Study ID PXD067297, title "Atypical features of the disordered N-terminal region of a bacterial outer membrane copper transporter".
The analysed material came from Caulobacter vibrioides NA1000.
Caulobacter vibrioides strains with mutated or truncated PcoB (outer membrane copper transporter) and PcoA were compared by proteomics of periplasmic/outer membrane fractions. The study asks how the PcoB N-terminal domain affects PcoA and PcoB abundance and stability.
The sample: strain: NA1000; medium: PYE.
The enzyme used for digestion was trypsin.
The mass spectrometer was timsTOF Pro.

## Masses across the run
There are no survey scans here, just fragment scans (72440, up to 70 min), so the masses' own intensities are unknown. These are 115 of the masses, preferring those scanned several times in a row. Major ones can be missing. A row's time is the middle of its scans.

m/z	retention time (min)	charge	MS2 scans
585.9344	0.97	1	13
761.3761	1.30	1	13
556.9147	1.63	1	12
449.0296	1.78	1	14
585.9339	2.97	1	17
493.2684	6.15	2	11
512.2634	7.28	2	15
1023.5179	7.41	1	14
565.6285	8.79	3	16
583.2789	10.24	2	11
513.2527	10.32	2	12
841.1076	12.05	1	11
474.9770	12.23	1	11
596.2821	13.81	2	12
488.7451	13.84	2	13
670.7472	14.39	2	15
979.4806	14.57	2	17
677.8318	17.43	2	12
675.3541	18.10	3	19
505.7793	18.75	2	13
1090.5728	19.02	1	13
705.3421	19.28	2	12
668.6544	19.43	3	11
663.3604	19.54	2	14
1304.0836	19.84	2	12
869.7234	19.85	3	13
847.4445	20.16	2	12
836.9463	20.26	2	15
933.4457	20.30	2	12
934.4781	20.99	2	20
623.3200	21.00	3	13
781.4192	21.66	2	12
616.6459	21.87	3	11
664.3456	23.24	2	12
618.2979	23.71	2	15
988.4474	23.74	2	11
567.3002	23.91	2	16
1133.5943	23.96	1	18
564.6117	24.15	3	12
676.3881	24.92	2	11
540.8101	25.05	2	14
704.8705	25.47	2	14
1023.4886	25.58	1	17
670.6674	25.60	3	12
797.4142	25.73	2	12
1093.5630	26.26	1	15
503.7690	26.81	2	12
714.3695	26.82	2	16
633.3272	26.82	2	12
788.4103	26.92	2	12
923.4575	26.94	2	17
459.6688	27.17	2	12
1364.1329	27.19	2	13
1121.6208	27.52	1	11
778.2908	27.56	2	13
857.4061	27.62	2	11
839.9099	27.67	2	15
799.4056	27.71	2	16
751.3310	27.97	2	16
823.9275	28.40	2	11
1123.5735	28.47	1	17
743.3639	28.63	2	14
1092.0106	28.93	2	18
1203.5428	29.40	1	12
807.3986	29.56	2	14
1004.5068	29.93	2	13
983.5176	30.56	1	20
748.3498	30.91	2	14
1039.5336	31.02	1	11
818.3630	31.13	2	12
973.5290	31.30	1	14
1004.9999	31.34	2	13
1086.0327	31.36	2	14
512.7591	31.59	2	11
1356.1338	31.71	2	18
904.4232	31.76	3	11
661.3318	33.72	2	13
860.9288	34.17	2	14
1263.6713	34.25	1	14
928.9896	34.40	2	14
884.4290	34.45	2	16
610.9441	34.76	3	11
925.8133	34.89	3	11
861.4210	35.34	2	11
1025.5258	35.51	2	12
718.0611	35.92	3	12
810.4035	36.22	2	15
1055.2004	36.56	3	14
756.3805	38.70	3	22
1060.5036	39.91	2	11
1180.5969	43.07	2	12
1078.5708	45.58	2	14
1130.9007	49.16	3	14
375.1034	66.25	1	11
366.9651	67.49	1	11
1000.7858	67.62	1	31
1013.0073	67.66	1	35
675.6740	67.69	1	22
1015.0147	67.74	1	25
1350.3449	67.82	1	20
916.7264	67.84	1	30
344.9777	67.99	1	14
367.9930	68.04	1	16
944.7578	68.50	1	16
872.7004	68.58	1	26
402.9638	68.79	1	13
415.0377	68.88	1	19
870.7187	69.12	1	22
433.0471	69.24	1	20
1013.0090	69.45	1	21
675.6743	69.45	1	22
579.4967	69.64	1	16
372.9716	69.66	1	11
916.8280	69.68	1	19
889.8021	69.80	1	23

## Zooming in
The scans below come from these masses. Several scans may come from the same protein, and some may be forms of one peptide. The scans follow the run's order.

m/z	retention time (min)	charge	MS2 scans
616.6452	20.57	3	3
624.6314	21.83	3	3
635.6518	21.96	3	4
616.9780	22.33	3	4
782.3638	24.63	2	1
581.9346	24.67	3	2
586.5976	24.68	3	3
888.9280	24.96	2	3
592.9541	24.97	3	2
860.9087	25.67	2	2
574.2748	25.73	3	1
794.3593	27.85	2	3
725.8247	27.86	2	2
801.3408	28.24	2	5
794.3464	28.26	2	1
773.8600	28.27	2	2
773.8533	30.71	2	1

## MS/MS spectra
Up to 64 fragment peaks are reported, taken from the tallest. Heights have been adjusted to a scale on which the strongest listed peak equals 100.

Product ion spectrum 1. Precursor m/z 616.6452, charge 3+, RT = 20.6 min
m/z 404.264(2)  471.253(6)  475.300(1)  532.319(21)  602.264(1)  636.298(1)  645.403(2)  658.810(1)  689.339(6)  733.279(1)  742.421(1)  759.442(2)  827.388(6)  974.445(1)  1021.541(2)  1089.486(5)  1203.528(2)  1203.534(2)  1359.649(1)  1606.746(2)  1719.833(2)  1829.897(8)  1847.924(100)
Match: KLNDPSGDFDNLGATKR
Match confidence: 99%
Alternative assignments: nothing close
Protein: TonB-dependent receptor (CCNA_01859, A0A0H3C8C8)
Peak assignments: {"y3": 404.264, "y4": 475.300, "y5": 532.319, "y6": 645.403, "y7": 759.442, "y9": 1021.541, "y13++": 689.339, "y15": 1606.746, "y16": 1719.833, "b4": 471.253, "b8": 827.388, "b9": 974.445, "b10": 1089.486, "b11": 1203.528, "b11++": 602.264, "b12++": 658.810, "y7-NH3": 742.421, "y13-H2O": 1359.649, "parent": 1847.924}

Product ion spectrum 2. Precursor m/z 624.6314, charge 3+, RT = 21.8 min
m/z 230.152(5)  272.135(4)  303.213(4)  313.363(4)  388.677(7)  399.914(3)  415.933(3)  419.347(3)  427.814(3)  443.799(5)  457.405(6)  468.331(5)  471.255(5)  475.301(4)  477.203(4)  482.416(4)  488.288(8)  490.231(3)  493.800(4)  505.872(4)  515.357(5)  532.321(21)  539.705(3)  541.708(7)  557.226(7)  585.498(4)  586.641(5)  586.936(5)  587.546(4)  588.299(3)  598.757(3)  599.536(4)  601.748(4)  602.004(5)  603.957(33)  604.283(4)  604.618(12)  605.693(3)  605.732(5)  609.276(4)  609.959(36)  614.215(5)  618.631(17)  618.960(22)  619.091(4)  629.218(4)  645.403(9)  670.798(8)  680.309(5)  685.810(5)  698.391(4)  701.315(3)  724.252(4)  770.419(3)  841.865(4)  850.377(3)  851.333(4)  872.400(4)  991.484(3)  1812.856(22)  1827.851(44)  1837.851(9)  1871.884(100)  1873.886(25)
Relative to scan 1, the neutral mass is about 23.96 Da heavier. The peaks in common include that scan's b4, y4, y5 and y6. Shifted by that mass, divided by the ion's charge: that scan's b8 to 851.333, b12++ to 670.798, y13++ to 701.315.
Match: KLNDPSGDFDNLGATKR + an aluminium ion in place of three protons (+23.958 Da) (site open)
Match confidence: 90%
Alternative assignments: nothing close
Protein: TonB-dependent receptor (CCNA_01859, A0A0H3C8C8)
Peak assignments: {"y2": 303.213, "y4": 475.301, "y5": 532.321, "y6": 645.403, "y11++": 609.276, "y13++": 701.315, "y16++": 872.400, "b4": 471.255, "b8": 851.333, "b10++": 557.226, "b12++": 670.798, "b11-NH3++": 605.732, "parent-H2O+++": 618.631, "parent-NH3+++": 618.960, "parent": 1871.884}

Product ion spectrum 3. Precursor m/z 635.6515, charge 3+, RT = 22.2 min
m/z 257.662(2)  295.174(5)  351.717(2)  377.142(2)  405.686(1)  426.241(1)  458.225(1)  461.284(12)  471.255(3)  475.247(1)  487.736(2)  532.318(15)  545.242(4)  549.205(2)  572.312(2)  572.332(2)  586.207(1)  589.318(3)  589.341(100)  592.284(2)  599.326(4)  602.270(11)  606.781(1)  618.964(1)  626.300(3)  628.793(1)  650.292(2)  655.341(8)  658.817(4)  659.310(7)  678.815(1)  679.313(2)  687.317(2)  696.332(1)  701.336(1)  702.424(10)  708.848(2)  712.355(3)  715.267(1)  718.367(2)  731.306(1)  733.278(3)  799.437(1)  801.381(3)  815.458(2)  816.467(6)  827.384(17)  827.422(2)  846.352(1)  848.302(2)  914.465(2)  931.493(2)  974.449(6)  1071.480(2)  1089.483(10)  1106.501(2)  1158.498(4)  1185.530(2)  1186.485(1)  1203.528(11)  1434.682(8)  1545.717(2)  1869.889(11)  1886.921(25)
Against scan 1, the neutral mass is about 57.02 Da heavier. Recurring here: that scan's b4, b8, b9, b10, b11, b11++ and b12++. Shifted by that mass: scan 1's y3 to 461.284, y4 to 532.318, y5 to 589.341, y6 to 702.424, y7 to 816.467.
Match: KLNDPSGDFDNLGATK(cam)R
Match confidence: 70%
Alternative assignments: nothing close
Protein: TonB-dependent receptor (CCNA_01859, A0A0H3C8C8), if the peptide is right
Peak assignments: {"y3": 461.284, "y4": 532.318, "y5": 589.341, "y5++": 295.174, "y6": 702.424, "y6++": 351.717, "y7": 816.467, "y8": 931.493, "y13": 1434.682, "b4": 471.255, "b6": 655.341, "b7": 712.355, "b8": 827.384, "b9": 974.449, "b9++": 487.736, "b10": 1089.483, "b10++": 545.242, "b11": 1203.528, "b11++": 602.270, "b12++": 658.817, "b13++": 687.317, "b15": 1545.717, "y4-H2O++": 257.662, "y5-NH3": 572.312, "y7-NH3": 799.437, "y8-NH3": 914.465, "y13-H2O++": 708.848, "b8-NH3++": 405.686, "b10-H2O": 1071.480, "b11-H2O": 1185.530, "b11-NH3": 1186.485, "b12-NH3++": 650.292, "b13-NH3++": 678.815, "FDN internal": 377.142, "b13-NH3++ isotope": 679.313}

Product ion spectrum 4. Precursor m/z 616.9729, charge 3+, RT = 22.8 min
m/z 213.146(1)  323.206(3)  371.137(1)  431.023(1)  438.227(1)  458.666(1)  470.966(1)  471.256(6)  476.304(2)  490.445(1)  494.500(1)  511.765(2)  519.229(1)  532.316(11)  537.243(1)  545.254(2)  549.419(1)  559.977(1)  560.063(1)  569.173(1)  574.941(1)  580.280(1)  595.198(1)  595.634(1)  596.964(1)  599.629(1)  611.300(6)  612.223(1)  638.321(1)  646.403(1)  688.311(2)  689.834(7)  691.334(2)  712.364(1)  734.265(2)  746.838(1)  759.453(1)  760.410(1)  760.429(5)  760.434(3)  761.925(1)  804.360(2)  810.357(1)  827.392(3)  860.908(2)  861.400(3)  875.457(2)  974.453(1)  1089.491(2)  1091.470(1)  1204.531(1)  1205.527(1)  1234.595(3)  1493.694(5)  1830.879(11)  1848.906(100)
Against scan 1, the neutral mass is about 0.98 Da heavier. Recurring here: that scan's b4, b8, b9, b10 and y5. Shifted by that mass, divided by the ion's charge: that scan's b11 to 1204.531, y7 to 760.429, y13++ to 689.834.
Match: KLNDPSGDFDN(deam)LGATKR
Match confidence: 99%
Alternative assignments: nothing close
Protein: TonB-dependent receptor (CCNA_01859, A0A0H3C8C8)
Peak assignments: {"y5": 532.316, "y6++": 323.206, "y7": 760.429, "y8": 875.457, "y8++": 438.227, "y9++": 511.765, "y13++": 689.834, "y14": 1493.694, "y15++": 804.360, "y16++": 860.908, "b4": 471.256, "b7": 712.364, "b8": 827.392, "b9": 974.453, "b10": 1089.491, "b10++": 545.254, "b11": 1204.531, "b6-NH3": 638.321, "b8-NH3": 810.357, "parent-NH3+++": 611.300, "parent": 1848.906, "b11 isotope": 1205.527}

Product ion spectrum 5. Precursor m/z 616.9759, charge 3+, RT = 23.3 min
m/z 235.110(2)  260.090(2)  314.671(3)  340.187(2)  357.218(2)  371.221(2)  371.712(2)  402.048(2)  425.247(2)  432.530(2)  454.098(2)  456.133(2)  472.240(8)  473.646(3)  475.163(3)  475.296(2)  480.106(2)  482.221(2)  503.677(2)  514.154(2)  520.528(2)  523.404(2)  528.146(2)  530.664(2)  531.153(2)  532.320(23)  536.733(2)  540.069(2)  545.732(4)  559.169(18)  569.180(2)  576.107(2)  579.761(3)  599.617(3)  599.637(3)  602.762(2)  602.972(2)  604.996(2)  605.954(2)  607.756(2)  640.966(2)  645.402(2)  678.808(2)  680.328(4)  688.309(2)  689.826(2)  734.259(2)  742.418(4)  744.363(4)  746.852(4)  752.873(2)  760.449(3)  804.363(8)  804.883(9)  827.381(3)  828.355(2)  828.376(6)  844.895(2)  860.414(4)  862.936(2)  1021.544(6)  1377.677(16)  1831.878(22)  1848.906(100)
Relative to scan 1, this peptide measures about 0.99 Da heavier. Shared peaks include that scan's y4, y5, y6 and y9. Moved by the same mass, divided by the ion's charge: scan 1's b4 to 472.240, b8 to 828.376, b11++ to 602.762.
Match: KLN(deam)DPSGDFDNLGATKR
Match confidence: 98%
Alternative assignments: nothing close
Protein: TonB-dependent receptor (CCNA_01859, A0A0H3C8C8)
Peak assignments: {"y4": 475.296, "y5": 532.320, "y6": 645.402, "y9": 1021.544, "y13": 1377.677, "y14++": 746.852, "y15++": 804.363, "b3": 357.218, "b4": 472.240, "b8": 828.376, "b10++": 545.732, "b11++": 602.762, "y7-NH3": 742.418, "y7-H2O++": 371.221, "y7-NH3++": 371.712, "y13-H2O++": 680.328, "b3-NH3": 340.187, "b10-H2O++": 536.733, "b13-H2O++": 678.808, "parent": 1848.906}

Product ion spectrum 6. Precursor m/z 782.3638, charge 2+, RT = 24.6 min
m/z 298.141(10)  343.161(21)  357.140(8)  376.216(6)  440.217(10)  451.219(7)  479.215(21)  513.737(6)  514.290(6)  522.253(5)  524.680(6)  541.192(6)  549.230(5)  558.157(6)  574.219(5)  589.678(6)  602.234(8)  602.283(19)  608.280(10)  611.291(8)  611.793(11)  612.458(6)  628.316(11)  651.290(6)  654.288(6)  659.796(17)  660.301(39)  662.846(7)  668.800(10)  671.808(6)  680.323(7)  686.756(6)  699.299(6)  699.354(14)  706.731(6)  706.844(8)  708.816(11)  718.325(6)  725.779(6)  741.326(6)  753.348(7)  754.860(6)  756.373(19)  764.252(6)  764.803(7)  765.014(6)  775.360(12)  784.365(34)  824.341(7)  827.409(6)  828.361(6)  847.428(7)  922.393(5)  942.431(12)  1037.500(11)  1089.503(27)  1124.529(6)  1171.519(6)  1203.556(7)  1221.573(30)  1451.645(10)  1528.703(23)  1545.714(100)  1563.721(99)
Match: LNDPSGDFDNLGATK
Match confidence: 90%
Alternative assignments: nothing close
Protein: TonB-dependent receptor (CCNA_01859, A0A0H3C8C8)
Peak assignments: {"y4": 376.216, "y10": 1037.500, "y11": 1124.529, "y12": 1221.573, "y12++": 611.291, "y13++": 668.800, "b3": 343.161, "b4": 440.217, "b7": 699.299, "y8-H2O": 847.428, "y12-H2O": 1203.556, "y12-H2O++": 602.283, "y13-H2O++": 659.796, "y13-NH3++": 660.301, "b8-H2O": 828.361, "parent": 1563.721, "DPSG internal": 357.140, "y12++ isotope": 611.793}

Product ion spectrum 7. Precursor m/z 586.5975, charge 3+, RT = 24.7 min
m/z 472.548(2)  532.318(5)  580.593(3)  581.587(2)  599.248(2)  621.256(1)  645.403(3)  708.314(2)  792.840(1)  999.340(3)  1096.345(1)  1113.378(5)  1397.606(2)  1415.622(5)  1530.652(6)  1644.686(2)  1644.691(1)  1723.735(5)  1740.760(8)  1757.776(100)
Match: LNDPSGDFDNLGATKR with a potassium ion in place of a proton (+37.956 Da); the site is not settled
Match confidence: 40%
Alternative assignments: nothing close
Protein: TonB-dependent receptor (CCNA_01859, A0A0H3C8C8), if the peptide is right
Peak assignments: {"y5": 532.318, "y6": 645.403, "y13": 1415.622, "y13++": 708.314, "y13+++": 472.548, "y14": 1530.652, "y15": 1644.691, "b9": 999.340, "b10": 1113.378, "y13-H2O": 1397.606, "b10-NH3": 1096.345, "parent-H2O+++": 580.593, "parent": 1757.776}

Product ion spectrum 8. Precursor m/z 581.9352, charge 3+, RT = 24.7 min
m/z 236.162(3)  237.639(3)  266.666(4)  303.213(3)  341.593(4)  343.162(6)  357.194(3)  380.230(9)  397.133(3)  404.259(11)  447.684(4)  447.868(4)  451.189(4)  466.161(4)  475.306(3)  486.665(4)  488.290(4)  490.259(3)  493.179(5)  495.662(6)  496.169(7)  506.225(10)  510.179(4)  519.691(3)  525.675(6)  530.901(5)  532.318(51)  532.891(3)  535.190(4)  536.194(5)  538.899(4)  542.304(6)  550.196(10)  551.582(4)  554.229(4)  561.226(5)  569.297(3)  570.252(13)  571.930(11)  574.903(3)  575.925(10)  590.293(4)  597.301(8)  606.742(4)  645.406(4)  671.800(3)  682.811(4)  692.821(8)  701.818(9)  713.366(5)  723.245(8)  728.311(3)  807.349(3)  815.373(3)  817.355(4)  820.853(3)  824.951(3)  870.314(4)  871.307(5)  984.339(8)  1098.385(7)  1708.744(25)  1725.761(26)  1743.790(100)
Relative to scan 2, this peptide measures about 128.09 Da lighter. Recurring here: that scan's y2, y4, y5 and y6. Moved by the same mass: that scan's b4 to 343.162 (b3 here), b8 to 723.245 (b7 here).
Match: LNDPSGDFDNLGATKR with an aluminium ion in place of three protons (+23.958 Da) (unlocalised)
Match confidence: 90%
Alternative assignments: nothing close
Protein: TonB-dependent receptor (CCNA_01859, A0A0H3C8C8)
Peak assignments: {"y2": 303.213, "y3": 404.259, "y4": 475.306, "y5": 532.318, "y5++": 266.666, "y6": 645.406, "y7++": 380.230, "y14+++": 506.225, "b3": 343.162, "b7": 723.245, "b8": 870.314, "y15-NH3++": 807.349, "parent-H2O+++": 575.925, "parent": 1743.790}

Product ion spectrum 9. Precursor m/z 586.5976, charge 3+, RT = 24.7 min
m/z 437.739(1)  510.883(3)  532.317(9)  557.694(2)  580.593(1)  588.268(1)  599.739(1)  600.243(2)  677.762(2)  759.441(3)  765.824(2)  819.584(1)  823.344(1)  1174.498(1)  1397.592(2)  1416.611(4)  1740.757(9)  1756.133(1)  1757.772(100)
Match: LNDPSGDFDNLGATKR, carrying a calcium ion in place of two protons (+37.947 Da) at an undetermined site
Match confidence: 40%
Alternative assignments: nothing close
Protein: TonB-dependent receptor (CCNA_01859, A0A0H3C8C8), if the peptide is right
Peak assignments: {"y5": 532.317, "y7": 759.441, "y8++": 437.739, "y10": 1174.498, "y14++": 765.824, "y14+++": 510.883, "y13-H2O": 1397.592, "parent-H2O+++": 580.593, "parent": 1757.772}

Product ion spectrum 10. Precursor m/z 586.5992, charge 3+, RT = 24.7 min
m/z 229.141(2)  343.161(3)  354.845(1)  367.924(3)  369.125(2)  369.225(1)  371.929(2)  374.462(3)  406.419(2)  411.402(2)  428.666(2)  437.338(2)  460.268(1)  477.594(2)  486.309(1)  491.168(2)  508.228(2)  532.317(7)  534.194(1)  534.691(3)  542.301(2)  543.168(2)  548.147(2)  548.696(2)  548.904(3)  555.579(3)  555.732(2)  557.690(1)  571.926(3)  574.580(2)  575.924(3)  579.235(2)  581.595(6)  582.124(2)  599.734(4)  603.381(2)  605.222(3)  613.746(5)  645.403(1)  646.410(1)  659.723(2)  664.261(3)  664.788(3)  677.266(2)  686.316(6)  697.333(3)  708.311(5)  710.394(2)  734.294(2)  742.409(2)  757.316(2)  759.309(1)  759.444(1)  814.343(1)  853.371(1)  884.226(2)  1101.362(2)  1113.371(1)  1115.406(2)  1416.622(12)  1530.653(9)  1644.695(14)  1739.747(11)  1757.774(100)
Match: LNDPSGDFDNLGATKR with a potassium ion in place of a proton (+37.956 Da) (unlocalised)
Match confidence: 40%
Alternative assignments: nothing close
Protein: TonB-dependent receptor (CCNA_01859, A0A0H3C8C8), if the peptide is right
Peak assignments: {"y5": 532.317, "y6": 645.403, "y7": 759.444, "y13++": 708.311, "y14": 1530.653, "y15": 1644.695, "y15+++": 548.904, "b3": 343.161, "b10": 1113.371, "y7-NH3": 742.409, "y14-NH3++": 757.316, "y15-NH3++": 814.343, "parent": 1757.774}

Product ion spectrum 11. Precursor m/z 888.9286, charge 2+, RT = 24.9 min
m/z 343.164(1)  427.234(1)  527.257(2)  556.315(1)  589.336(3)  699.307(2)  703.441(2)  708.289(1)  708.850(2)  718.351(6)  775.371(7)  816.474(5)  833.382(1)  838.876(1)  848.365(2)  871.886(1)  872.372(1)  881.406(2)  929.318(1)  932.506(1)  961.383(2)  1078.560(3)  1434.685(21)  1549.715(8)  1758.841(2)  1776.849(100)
Match: LNDPSGDFDNLGATK(cam)R
Match confidence: 35%
Alternative assignments: nothing close
Protein: TonB-dependent receptor (CCNA_01859, A0A0H3C8C8), if the peptide is right
Peak assignments: {"y5": 589.336, "y7": 816.474, "y9": 1078.560, "y13": 1434.685, "y14": 1549.715, "y14++": 775.371, "b3": 343.164, "b7": 699.307, "b9": 961.383, "y13-H2O++": 708.850, "parent": 1776.849}

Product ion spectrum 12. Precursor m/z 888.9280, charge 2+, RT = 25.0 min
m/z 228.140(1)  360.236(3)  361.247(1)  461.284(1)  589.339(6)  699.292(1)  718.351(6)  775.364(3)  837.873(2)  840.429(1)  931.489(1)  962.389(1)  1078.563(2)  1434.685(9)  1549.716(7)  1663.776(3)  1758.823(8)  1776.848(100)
Against scan 6, the neutral mass is about 213.13 Da heavier. The peaks in common include scan 6's b7. Shifted by that mass, divided by the ion's charge: scan 6's y4 to 589.339 (y5 here), y12 to 1434.685 (y13 here), y13++ to 775.364 (y14++ here).
Match: LNDPSGDFDNLGATK(cam)R
Match confidence: 75%
Alternative assignments: nothing close
Protein: TonB-dependent receptor (CCNA_01859, A0A0H3C8C8), if the peptide is right
Peak assignments: {"y2": 360.236, "y3": 461.284, "y5": 589.339, "y8": 931.489, "y9": 1078.563, "y13": 1434.685, "y14": 1549.716, "y14++": 775.364, "y15": 1663.776, "b7": 699.292, "parent": 1776.848}

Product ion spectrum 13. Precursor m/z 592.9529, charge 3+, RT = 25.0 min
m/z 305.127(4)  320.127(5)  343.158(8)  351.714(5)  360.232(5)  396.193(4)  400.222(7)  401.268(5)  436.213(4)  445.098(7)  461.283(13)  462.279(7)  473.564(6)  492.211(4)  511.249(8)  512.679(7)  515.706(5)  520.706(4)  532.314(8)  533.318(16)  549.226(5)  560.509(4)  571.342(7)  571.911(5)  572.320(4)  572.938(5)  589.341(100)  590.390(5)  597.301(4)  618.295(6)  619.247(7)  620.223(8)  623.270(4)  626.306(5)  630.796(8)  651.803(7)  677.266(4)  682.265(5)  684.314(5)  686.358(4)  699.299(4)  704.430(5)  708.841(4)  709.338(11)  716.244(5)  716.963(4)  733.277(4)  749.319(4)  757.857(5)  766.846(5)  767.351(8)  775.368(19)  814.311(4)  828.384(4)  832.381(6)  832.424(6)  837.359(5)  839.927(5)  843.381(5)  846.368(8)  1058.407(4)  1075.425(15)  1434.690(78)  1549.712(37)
Relative to scan 6, the neutral mass is about 213.12 Da heavier. The peaks in common include that scan's b3 and b7. Moved by the same mass, divided by the ion's charge: that scan's y4 to 589.341 (y5 here), y12 to 1434.690 (y13 here), y13++ to 775.368 (y14++ here).
Match: LNDPSGDFDNLGATK(cam)R
Match confidence: 75%
Alternative assignments: nothing close
Protein: TonB-dependent receptor (CCNA_01859, A0A0H3C8C8), if the peptide is right
Peak assignments: {"y2": 360.232, "y3": 461.283, "y4": 532.314, "y5": 589.341, "y6++": 351.714, "y10++": 597.301, "y13": 1434.690, "y14": 1549.712, "y14++": 775.368, "y15++": 832.381, "b3": 343.158, "b7": 699.299, "b8": 846.368, "b10": 1075.425, "y5-H2O": 571.342, "y5-NH3": 572.320, "y7-NH3++": 400.222, "y13-H2O++": 708.841, "y13-NH3++": 709.338, "y14-NH3++": 766.846, "b7-NH3": 682.265, "b10-NH3": 1058.407, "y14-NH3++ isotope": 767.351}

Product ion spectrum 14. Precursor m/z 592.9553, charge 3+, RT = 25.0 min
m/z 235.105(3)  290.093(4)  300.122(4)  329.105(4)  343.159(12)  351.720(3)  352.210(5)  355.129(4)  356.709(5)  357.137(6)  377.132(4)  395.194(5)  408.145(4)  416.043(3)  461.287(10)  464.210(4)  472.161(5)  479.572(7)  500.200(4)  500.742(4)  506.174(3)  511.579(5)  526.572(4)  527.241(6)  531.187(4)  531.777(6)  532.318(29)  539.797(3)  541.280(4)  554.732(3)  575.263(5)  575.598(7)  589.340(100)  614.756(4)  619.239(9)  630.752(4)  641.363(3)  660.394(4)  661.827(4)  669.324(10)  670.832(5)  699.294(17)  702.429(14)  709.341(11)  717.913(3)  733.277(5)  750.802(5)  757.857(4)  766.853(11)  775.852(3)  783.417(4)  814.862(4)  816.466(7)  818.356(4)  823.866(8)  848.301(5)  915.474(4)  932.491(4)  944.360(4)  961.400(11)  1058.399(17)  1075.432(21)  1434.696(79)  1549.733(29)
Compared with scan 6, the neutral mass is about 213.13 Da heavier. Recurring here: scan 6's b3 and b7. Moved by the same mass: scan 6's y4 to 589.340 (y5 here), y12 to 1434.696 (y13 here).
Match: LNDPSGDFDNLGATK(cam)R
Match confidence: 70%
Alternative assignments: nothing close
Protein: TonB-dependent receptor (CCNA_01859, A0A0H3C8C8), if the peptide is right
Peak assignments: {"y3": 461.287, "y4": 532.318, "y5": 589.340, "y6": 702.429, "y6++": 351.720, "y7": 816.466, "y12++": 669.324, "y13": 1434.696, "y14": 1549.733, "b3": 343.159, "b5": 527.241, "b7": 699.294, "b9": 961.400, "b10": 1075.432, "y13-NH3++": 709.341, "y14-NH3++": 766.853, "y15-NH3++": 823.866, "b9-NH3": 944.360, "b10-NH3": 1058.399, "PSGDFD internal": 619.239}

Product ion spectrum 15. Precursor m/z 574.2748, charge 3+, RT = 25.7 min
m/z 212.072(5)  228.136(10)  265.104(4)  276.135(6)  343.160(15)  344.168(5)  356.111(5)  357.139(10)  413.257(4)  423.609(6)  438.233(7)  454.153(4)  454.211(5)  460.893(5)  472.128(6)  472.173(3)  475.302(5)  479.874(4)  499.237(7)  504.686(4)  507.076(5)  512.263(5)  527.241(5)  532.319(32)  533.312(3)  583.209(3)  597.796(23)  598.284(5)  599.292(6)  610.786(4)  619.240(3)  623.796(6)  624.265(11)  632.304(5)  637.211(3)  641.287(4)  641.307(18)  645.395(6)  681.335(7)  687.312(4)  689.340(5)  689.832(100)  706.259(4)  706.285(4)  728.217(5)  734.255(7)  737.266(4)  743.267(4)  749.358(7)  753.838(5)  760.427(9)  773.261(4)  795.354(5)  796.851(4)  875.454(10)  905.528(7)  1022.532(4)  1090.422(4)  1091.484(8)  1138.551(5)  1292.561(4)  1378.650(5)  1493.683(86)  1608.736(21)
Compared with scan 4, this peptide measures about 128.09 Da lighter. Shared peaks include scan 4's y5, y7, y8, y8++, y13++ and y14. Shifted by that mass: that scan's b4 to 343.160 (b3 here).
Match: LNDPSGDFDN(deam)LGATKR
Match confidence: 99%
Alternative assignments: nothing close
Protein: TonB-dependent receptor (CCNA_01859, A0A0H3C8C8)
Peak assignments: {"y4": 475.302, "y5": 532.319, "y6": 645.395, "y7": 760.427, "y8": 875.454, "y8++": 438.233, "y9": 1022.532, "y11++": 597.796, "y12++": 641.307, "y13": 1378.650, "y13++": 689.832, "y14": 1493.683, "b2": 228.136, "b3": 343.160, "b5": 527.241, "y12-H2O++": 632.304, "y15-H2O++": 795.354, "DPSG internal": 357.139}

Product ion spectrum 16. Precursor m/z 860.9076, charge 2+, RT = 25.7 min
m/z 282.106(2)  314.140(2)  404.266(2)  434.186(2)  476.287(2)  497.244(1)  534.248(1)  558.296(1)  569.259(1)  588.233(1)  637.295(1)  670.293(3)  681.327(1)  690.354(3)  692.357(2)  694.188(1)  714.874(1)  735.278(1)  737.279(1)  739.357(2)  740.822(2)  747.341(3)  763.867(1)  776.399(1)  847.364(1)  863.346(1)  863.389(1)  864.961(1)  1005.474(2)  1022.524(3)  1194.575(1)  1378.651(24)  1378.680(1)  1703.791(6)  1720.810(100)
Match: LNDPSGDFDN(deam)LGATKR
Match confidence: 40%
Alternative assignments: nothing close
Protein: TonB-dependent receptor (CCNA_01859, A0A0H3C8C8), if the peptide is right
Peak assignments: {"y3": 404.266, "y9": 1022.524, "y11": 1194.575, "y13": 1378.651, "y14++": 747.341, "y13-NH3++": 681.327, "parent": 1720.810}

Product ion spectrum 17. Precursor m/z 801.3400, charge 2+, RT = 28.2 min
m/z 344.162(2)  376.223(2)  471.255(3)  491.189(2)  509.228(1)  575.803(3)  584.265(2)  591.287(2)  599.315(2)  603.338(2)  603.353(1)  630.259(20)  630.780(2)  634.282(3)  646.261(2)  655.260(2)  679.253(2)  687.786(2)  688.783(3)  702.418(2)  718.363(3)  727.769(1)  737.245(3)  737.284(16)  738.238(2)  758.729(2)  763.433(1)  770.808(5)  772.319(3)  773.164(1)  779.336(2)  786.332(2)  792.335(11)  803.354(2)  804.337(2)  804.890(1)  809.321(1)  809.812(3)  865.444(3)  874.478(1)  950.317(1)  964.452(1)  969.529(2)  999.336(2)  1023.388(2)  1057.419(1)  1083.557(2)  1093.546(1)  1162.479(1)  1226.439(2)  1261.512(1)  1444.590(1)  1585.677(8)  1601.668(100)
Against scan 6, this peptide measures about 37.95 Da heavier. Shared peaks include scan 6's y4. Moved by the same mass, divided by the ion's charge: scan 6's b7 to 737.245, y11 to 1162.479, y12++ to 630.259, y13++ to 687.786.
Match: LNDPSGDFDNLGATK + a calcium ion in place of two protons (+37.947 Da) (site open)
Match confidence: 90%
Alternative assignments: nothing close
Protein: TonB-dependent receptor (CCNA_01859, A0A0H3C8C8)
Peak assignments: {"y4": 376.223, "y6": 603.353, "y7": 718.363, "y8": 865.444, "y11": 1162.479, "y12++": 630.259, "y13++": 687.786, "b6": 584.265, "b7": 737.245, "b9": 999.336, "y10-H2O": 1057.419, "y13-NH3++": 679.253, "b5-H2O": 509.228, "parent-H2O++": 792.335}

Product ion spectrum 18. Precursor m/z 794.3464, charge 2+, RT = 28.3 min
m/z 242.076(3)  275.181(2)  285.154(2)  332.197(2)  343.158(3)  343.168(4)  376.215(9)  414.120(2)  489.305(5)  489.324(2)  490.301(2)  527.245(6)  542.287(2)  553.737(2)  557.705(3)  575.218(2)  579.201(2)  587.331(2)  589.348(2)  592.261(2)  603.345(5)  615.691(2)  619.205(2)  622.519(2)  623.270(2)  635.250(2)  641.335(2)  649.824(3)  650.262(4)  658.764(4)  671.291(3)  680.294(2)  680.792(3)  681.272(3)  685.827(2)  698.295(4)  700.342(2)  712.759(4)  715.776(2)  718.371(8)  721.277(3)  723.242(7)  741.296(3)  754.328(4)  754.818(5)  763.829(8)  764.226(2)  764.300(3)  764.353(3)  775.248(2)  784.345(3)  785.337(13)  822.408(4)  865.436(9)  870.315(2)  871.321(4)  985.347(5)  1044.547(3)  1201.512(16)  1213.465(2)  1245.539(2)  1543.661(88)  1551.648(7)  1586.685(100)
Relative to scan 6, the neutral mass is about 23.97 Da heavier. The peaks in common include that scan's b3 and y4. Moved by the same mass, divided by the ion's charge: scan 6's y12 to 1245.539, y12++ to 623.270, y13++ to 680.792.
Match: LNDPSGDFDNLGATK, carrying an aluminium ion in place of three protons (+23.958 Da) at an undetermined site
Match confidence: 90%
Alternative assignments: nothing close
Protein: TonB-dependent receptor (CCNA_01859, A0A0H3C8C8)
Peak assignments: {"y4": 376.215, "y5": 489.305, "y6": 603.345, "y7": 718.371, "y8": 865.436, "y12": 1245.539, "y12++": 623.270, "y13++": 680.792, "b3": 343.158, "b5": 527.245, "b7": 723.242, "b8": 870.315, "b9": 985.347, "parent-H2O++": 785.337}

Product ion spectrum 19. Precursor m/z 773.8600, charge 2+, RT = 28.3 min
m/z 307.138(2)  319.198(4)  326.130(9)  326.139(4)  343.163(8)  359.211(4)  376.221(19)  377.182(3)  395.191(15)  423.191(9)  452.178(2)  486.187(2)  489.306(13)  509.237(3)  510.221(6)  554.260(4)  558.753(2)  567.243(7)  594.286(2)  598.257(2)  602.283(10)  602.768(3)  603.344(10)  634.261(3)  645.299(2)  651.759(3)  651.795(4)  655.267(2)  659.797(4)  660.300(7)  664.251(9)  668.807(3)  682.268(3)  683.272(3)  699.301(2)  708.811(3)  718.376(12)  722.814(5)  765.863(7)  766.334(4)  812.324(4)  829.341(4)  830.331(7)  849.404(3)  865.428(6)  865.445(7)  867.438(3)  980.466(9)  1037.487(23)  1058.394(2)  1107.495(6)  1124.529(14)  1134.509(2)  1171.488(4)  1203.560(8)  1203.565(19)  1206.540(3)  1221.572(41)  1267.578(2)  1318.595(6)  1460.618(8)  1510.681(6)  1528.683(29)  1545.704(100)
Match: LN(-nh3)DPSGDFDNLGATK
Match confidence: 40%
Alternative assignments: nothing close
Protein: TonB-dependent receptor (CCNA_01859, A0A0H3C8C8), if the peptide is right
Peak assignments: {"y3": 319.198, "y4": 376.221, "y5": 489.306, "y6": 603.344, "y7": 718.376, "y8": 865.445, "y9": 980.466, "y10": 1037.487, "y11": 1124.529, "y12": 1221.572, "y13++": 668.807, "b3": 326.139, "b4": 423.191, "b5": 510.221, "b6": 567.243, "b7": 682.268, "b8": 829.341, "b10": 1058.394, "b11": 1171.488, "y11-NH3": 1107.495, "y11-NH3++": 554.260, "y12-H2O": 1203.565, "y12-H2O++": 602.283, "y12-NH3++": 602.768, "y13-H2O": 1318.595, "y13-H2O++": 659.797, "y13-NH3++": 660.300, "y14-NH3++": 708.811, "b7-H2O": 664.251, "b8-NH3": 812.324, "a4": 395.191, "DNL internal": 343.163}

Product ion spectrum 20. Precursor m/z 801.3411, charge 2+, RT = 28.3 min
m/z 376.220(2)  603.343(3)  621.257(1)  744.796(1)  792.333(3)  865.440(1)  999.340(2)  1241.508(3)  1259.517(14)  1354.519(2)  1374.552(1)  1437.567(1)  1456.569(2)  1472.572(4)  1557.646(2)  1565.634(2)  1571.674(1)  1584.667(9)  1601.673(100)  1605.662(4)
Same precursor as scan 17 and at about the same time. Shared peaks include that scan's b9, y4, y6 and y8.
Match: LNDPSGDFDNLGATK with a calcium ion in place of two protons (+37.947 Da); the site is not settled
Match confidence: 90%
Alternative assignments: nothing close
Protein: TonB-dependent receptor (CCNA_01859, A0A0H3C8C8)
Peak assignments: {"y4": 376.220, "y6": 603.343, "y8": 865.440, "y12": 1259.517, "y13": 1374.552, "y14++": 744.796, "b9": 999.340, "b13": 1354.519, "y12-H2O": 1241.508, "y12-H2O++": 621.257, "b14-H2O": 1437.567, "parent-H2O++": 792.333, "parent": 1601.673}

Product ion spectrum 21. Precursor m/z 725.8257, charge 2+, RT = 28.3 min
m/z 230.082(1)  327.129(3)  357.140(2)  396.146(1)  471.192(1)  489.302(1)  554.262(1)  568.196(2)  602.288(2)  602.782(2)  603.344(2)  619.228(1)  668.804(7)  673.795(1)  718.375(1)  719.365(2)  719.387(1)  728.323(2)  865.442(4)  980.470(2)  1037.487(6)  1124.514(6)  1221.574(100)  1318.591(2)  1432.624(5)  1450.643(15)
Relative to scan 6, this peptide measures about 113.08 Da lighter. Shared peaks include scan 6's y10, y11, y12 and y13++.
Match: NDPSGDFDNLGATK
Match confidence: 99%
Alternative assignments: nothing close
Protein: TonB-dependent receptor (CCNA_01859, A0A0H3C8C8)
Peak assignments: {"y5": 489.302, "y6": 603.344, "y7": 718.375, "y8": 865.442, "y9": 980.470, "y10": 1037.487, "y11": 1124.514, "y12": 1221.574, "y13++": 668.804, "b3": 327.129, "y12-H2O++": 602.288, "y12-NH3++": 602.782, "y13-H2O": 1318.591, "b4-H2O": 396.146, "b6-H2O": 568.196, "parent": 1450.643, "DPSG internal": 357.140}

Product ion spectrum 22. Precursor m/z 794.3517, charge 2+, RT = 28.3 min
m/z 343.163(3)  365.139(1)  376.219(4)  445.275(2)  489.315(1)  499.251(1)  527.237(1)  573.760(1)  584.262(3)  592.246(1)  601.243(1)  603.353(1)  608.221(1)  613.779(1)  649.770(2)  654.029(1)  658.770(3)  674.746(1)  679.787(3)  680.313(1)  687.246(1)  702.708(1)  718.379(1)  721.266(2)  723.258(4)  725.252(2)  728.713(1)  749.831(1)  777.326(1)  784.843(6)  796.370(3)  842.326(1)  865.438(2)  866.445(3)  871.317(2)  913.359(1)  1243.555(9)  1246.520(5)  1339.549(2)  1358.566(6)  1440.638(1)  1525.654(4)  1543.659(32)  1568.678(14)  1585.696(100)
Match: LNDPSGDFDNLGATK with an aluminium ion in place of three protons (+23.958 Da); the site is not settled
Match confidence: 40%
Alternative assignments: nothing close
Protein: TonB-dependent receptor (CCNA_01859, A0A0H3C8C8), if the peptide is right
Peak assignments: {"y4": 376.219, "y6": 603.353, "y7": 718.379, "y8": 865.438, "b3": 343.163, "b5": 527.237, "b6": 584.262, "b7": 723.258, "a5": 499.251}

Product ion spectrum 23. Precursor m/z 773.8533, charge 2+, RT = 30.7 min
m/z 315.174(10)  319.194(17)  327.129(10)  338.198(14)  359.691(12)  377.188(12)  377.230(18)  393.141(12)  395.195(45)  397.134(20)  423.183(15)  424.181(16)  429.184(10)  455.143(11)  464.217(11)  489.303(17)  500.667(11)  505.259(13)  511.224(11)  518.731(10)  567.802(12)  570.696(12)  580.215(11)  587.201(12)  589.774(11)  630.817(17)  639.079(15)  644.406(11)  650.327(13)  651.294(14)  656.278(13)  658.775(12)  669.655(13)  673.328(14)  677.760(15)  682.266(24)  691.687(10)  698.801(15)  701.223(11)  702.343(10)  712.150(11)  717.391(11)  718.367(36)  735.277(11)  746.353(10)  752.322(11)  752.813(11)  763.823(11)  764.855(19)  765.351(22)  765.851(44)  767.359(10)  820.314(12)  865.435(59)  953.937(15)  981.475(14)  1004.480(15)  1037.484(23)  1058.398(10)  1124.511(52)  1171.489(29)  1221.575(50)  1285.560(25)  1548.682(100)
Relative to scan 6, the neutral mass is about 17.02 Da lighter. Shared peaks include scan 6's y10, y11 and y12. Moved by the same mass: that scan's b7 to 682.266.
Match: LN(-nh3)DPSGDFDNLGATK
Match confidence: 70%
Alternative assignments: nothing close
Protein: TonB-dependent receptor (CCNA_01859, A0A0H3C8C8), if the peptide is right
Peak assignments: {"y3": 319.194, "y5": 489.303, "y7": 718.367, "y7++": 359.691, "y8": 865.435, "y10": 1037.484, "y11": 1124.511, "y12": 1221.575, "b4": 423.183, "b7": 682.266, "b10": 1058.398, "b11": 1171.489, "parent-H2O++": 764.855, "parent-NH3++": 765.351, "N(-nh3)DPS internal": 397.134}

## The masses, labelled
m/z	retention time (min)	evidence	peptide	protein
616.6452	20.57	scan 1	KLNDPSGDFDNLGATKR	TonB-dependent receptor (A0A0H3C8C8)
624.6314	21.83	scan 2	KLNDPSGDFDNLGATKR with an aluminium ion in place of three protons (+23.958 Da) (unlocalised)	TonB-dependent receptor (A0A0H3C8C8)
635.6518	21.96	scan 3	KLNDPSGDFDNLGATK(cam)R (uncertain)	TonB-dependent receptor (A0A0H3C8C8), if the peptide is right
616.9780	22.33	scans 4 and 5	KLNDPSGDFDN(deam)LGATKR	TonB-dependent receptor (A0A0H3C8C8)
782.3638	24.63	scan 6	LNDPSGDFDNLGATK	TonB-dependent receptor (A0A0H3C8C8)
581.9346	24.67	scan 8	LNDPSGDFDNLGATKR + an aluminium ion in place of three protons (+23.958 Da) (site open)	TonB-dependent receptor (A0A0H3C8C8)
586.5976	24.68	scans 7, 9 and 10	LNDPSGDFDNLGATKR, carrying a potassium ion in place of a proton (+37.956 Da) at an undetermined site (only a guess)	TonB-dependent receptor (A0A0H3C8C8), if the peptide is right
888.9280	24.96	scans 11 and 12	LNDPSGDFDNLGATK(cam)R (uncertain)	TonB-dependent receptor (A0A0H3C8C8), if the peptide is right
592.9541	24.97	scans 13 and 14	LNDPSGDFDNLGATK(cam)R (uncertain)	TonB-dependent receptor (A0A0H3C8C8), if the peptide is right
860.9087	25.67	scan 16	LNDPSGDFDN(deam)LGATKR (only a guess)	TonB-dependent receptor (A0A0H3C8C8), if the peptide is right
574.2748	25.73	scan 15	LNDPSGDFDN(deam)LGATKR	TonB-dependent receptor (A0A0H3C8C8)
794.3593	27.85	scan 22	LNDPSGDFDNLGATK and an aluminium ion in place of three protons (+23.958 Da), position not fixed by the fragments (only a guess)	TonB-dependent receptor (A0A0H3C8C8), if the peptide is right
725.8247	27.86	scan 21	NDPSGDFDNLGATK	TonB-dependent receptor (A0A0H3C8C8)
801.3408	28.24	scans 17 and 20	LNDPSGDFDNLGATK plus a calcium ion in place of two protons (+37.947 Da), site not determined	TonB-dependent receptor (A0A0H3C8C8)
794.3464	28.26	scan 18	LNDPSGDFDNLGATK plus an aluminium ion in place of three protons (+23.958 Da), site not determined	TonB-dependent receptor (A0A0H3C8C8)
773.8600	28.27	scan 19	LN(-nh3)DPSGDFDNLGATK (only a guess)	TonB-dependent receptor (A0A0H3C8C8), if the peptide is right
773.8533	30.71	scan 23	LN(-nh3)DPSGDFDNLGATK (uncertain)	TonB-dependent receptor (A0A0H3C8C8), if the peptide is right

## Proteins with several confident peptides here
- Scans 1, 2, 4, 5, 6, 8, 15, 17, 18, 20 and 21: 4 peptides of TonB-dependent receptor (CCNA_01859, A0A0H3C8C8). These scans cover residues 515-531 of its 677 residues. Scans 3, 7, 9, 10, 11, 12, 13, 14, 16, 19, 22 and 23 may belong here too.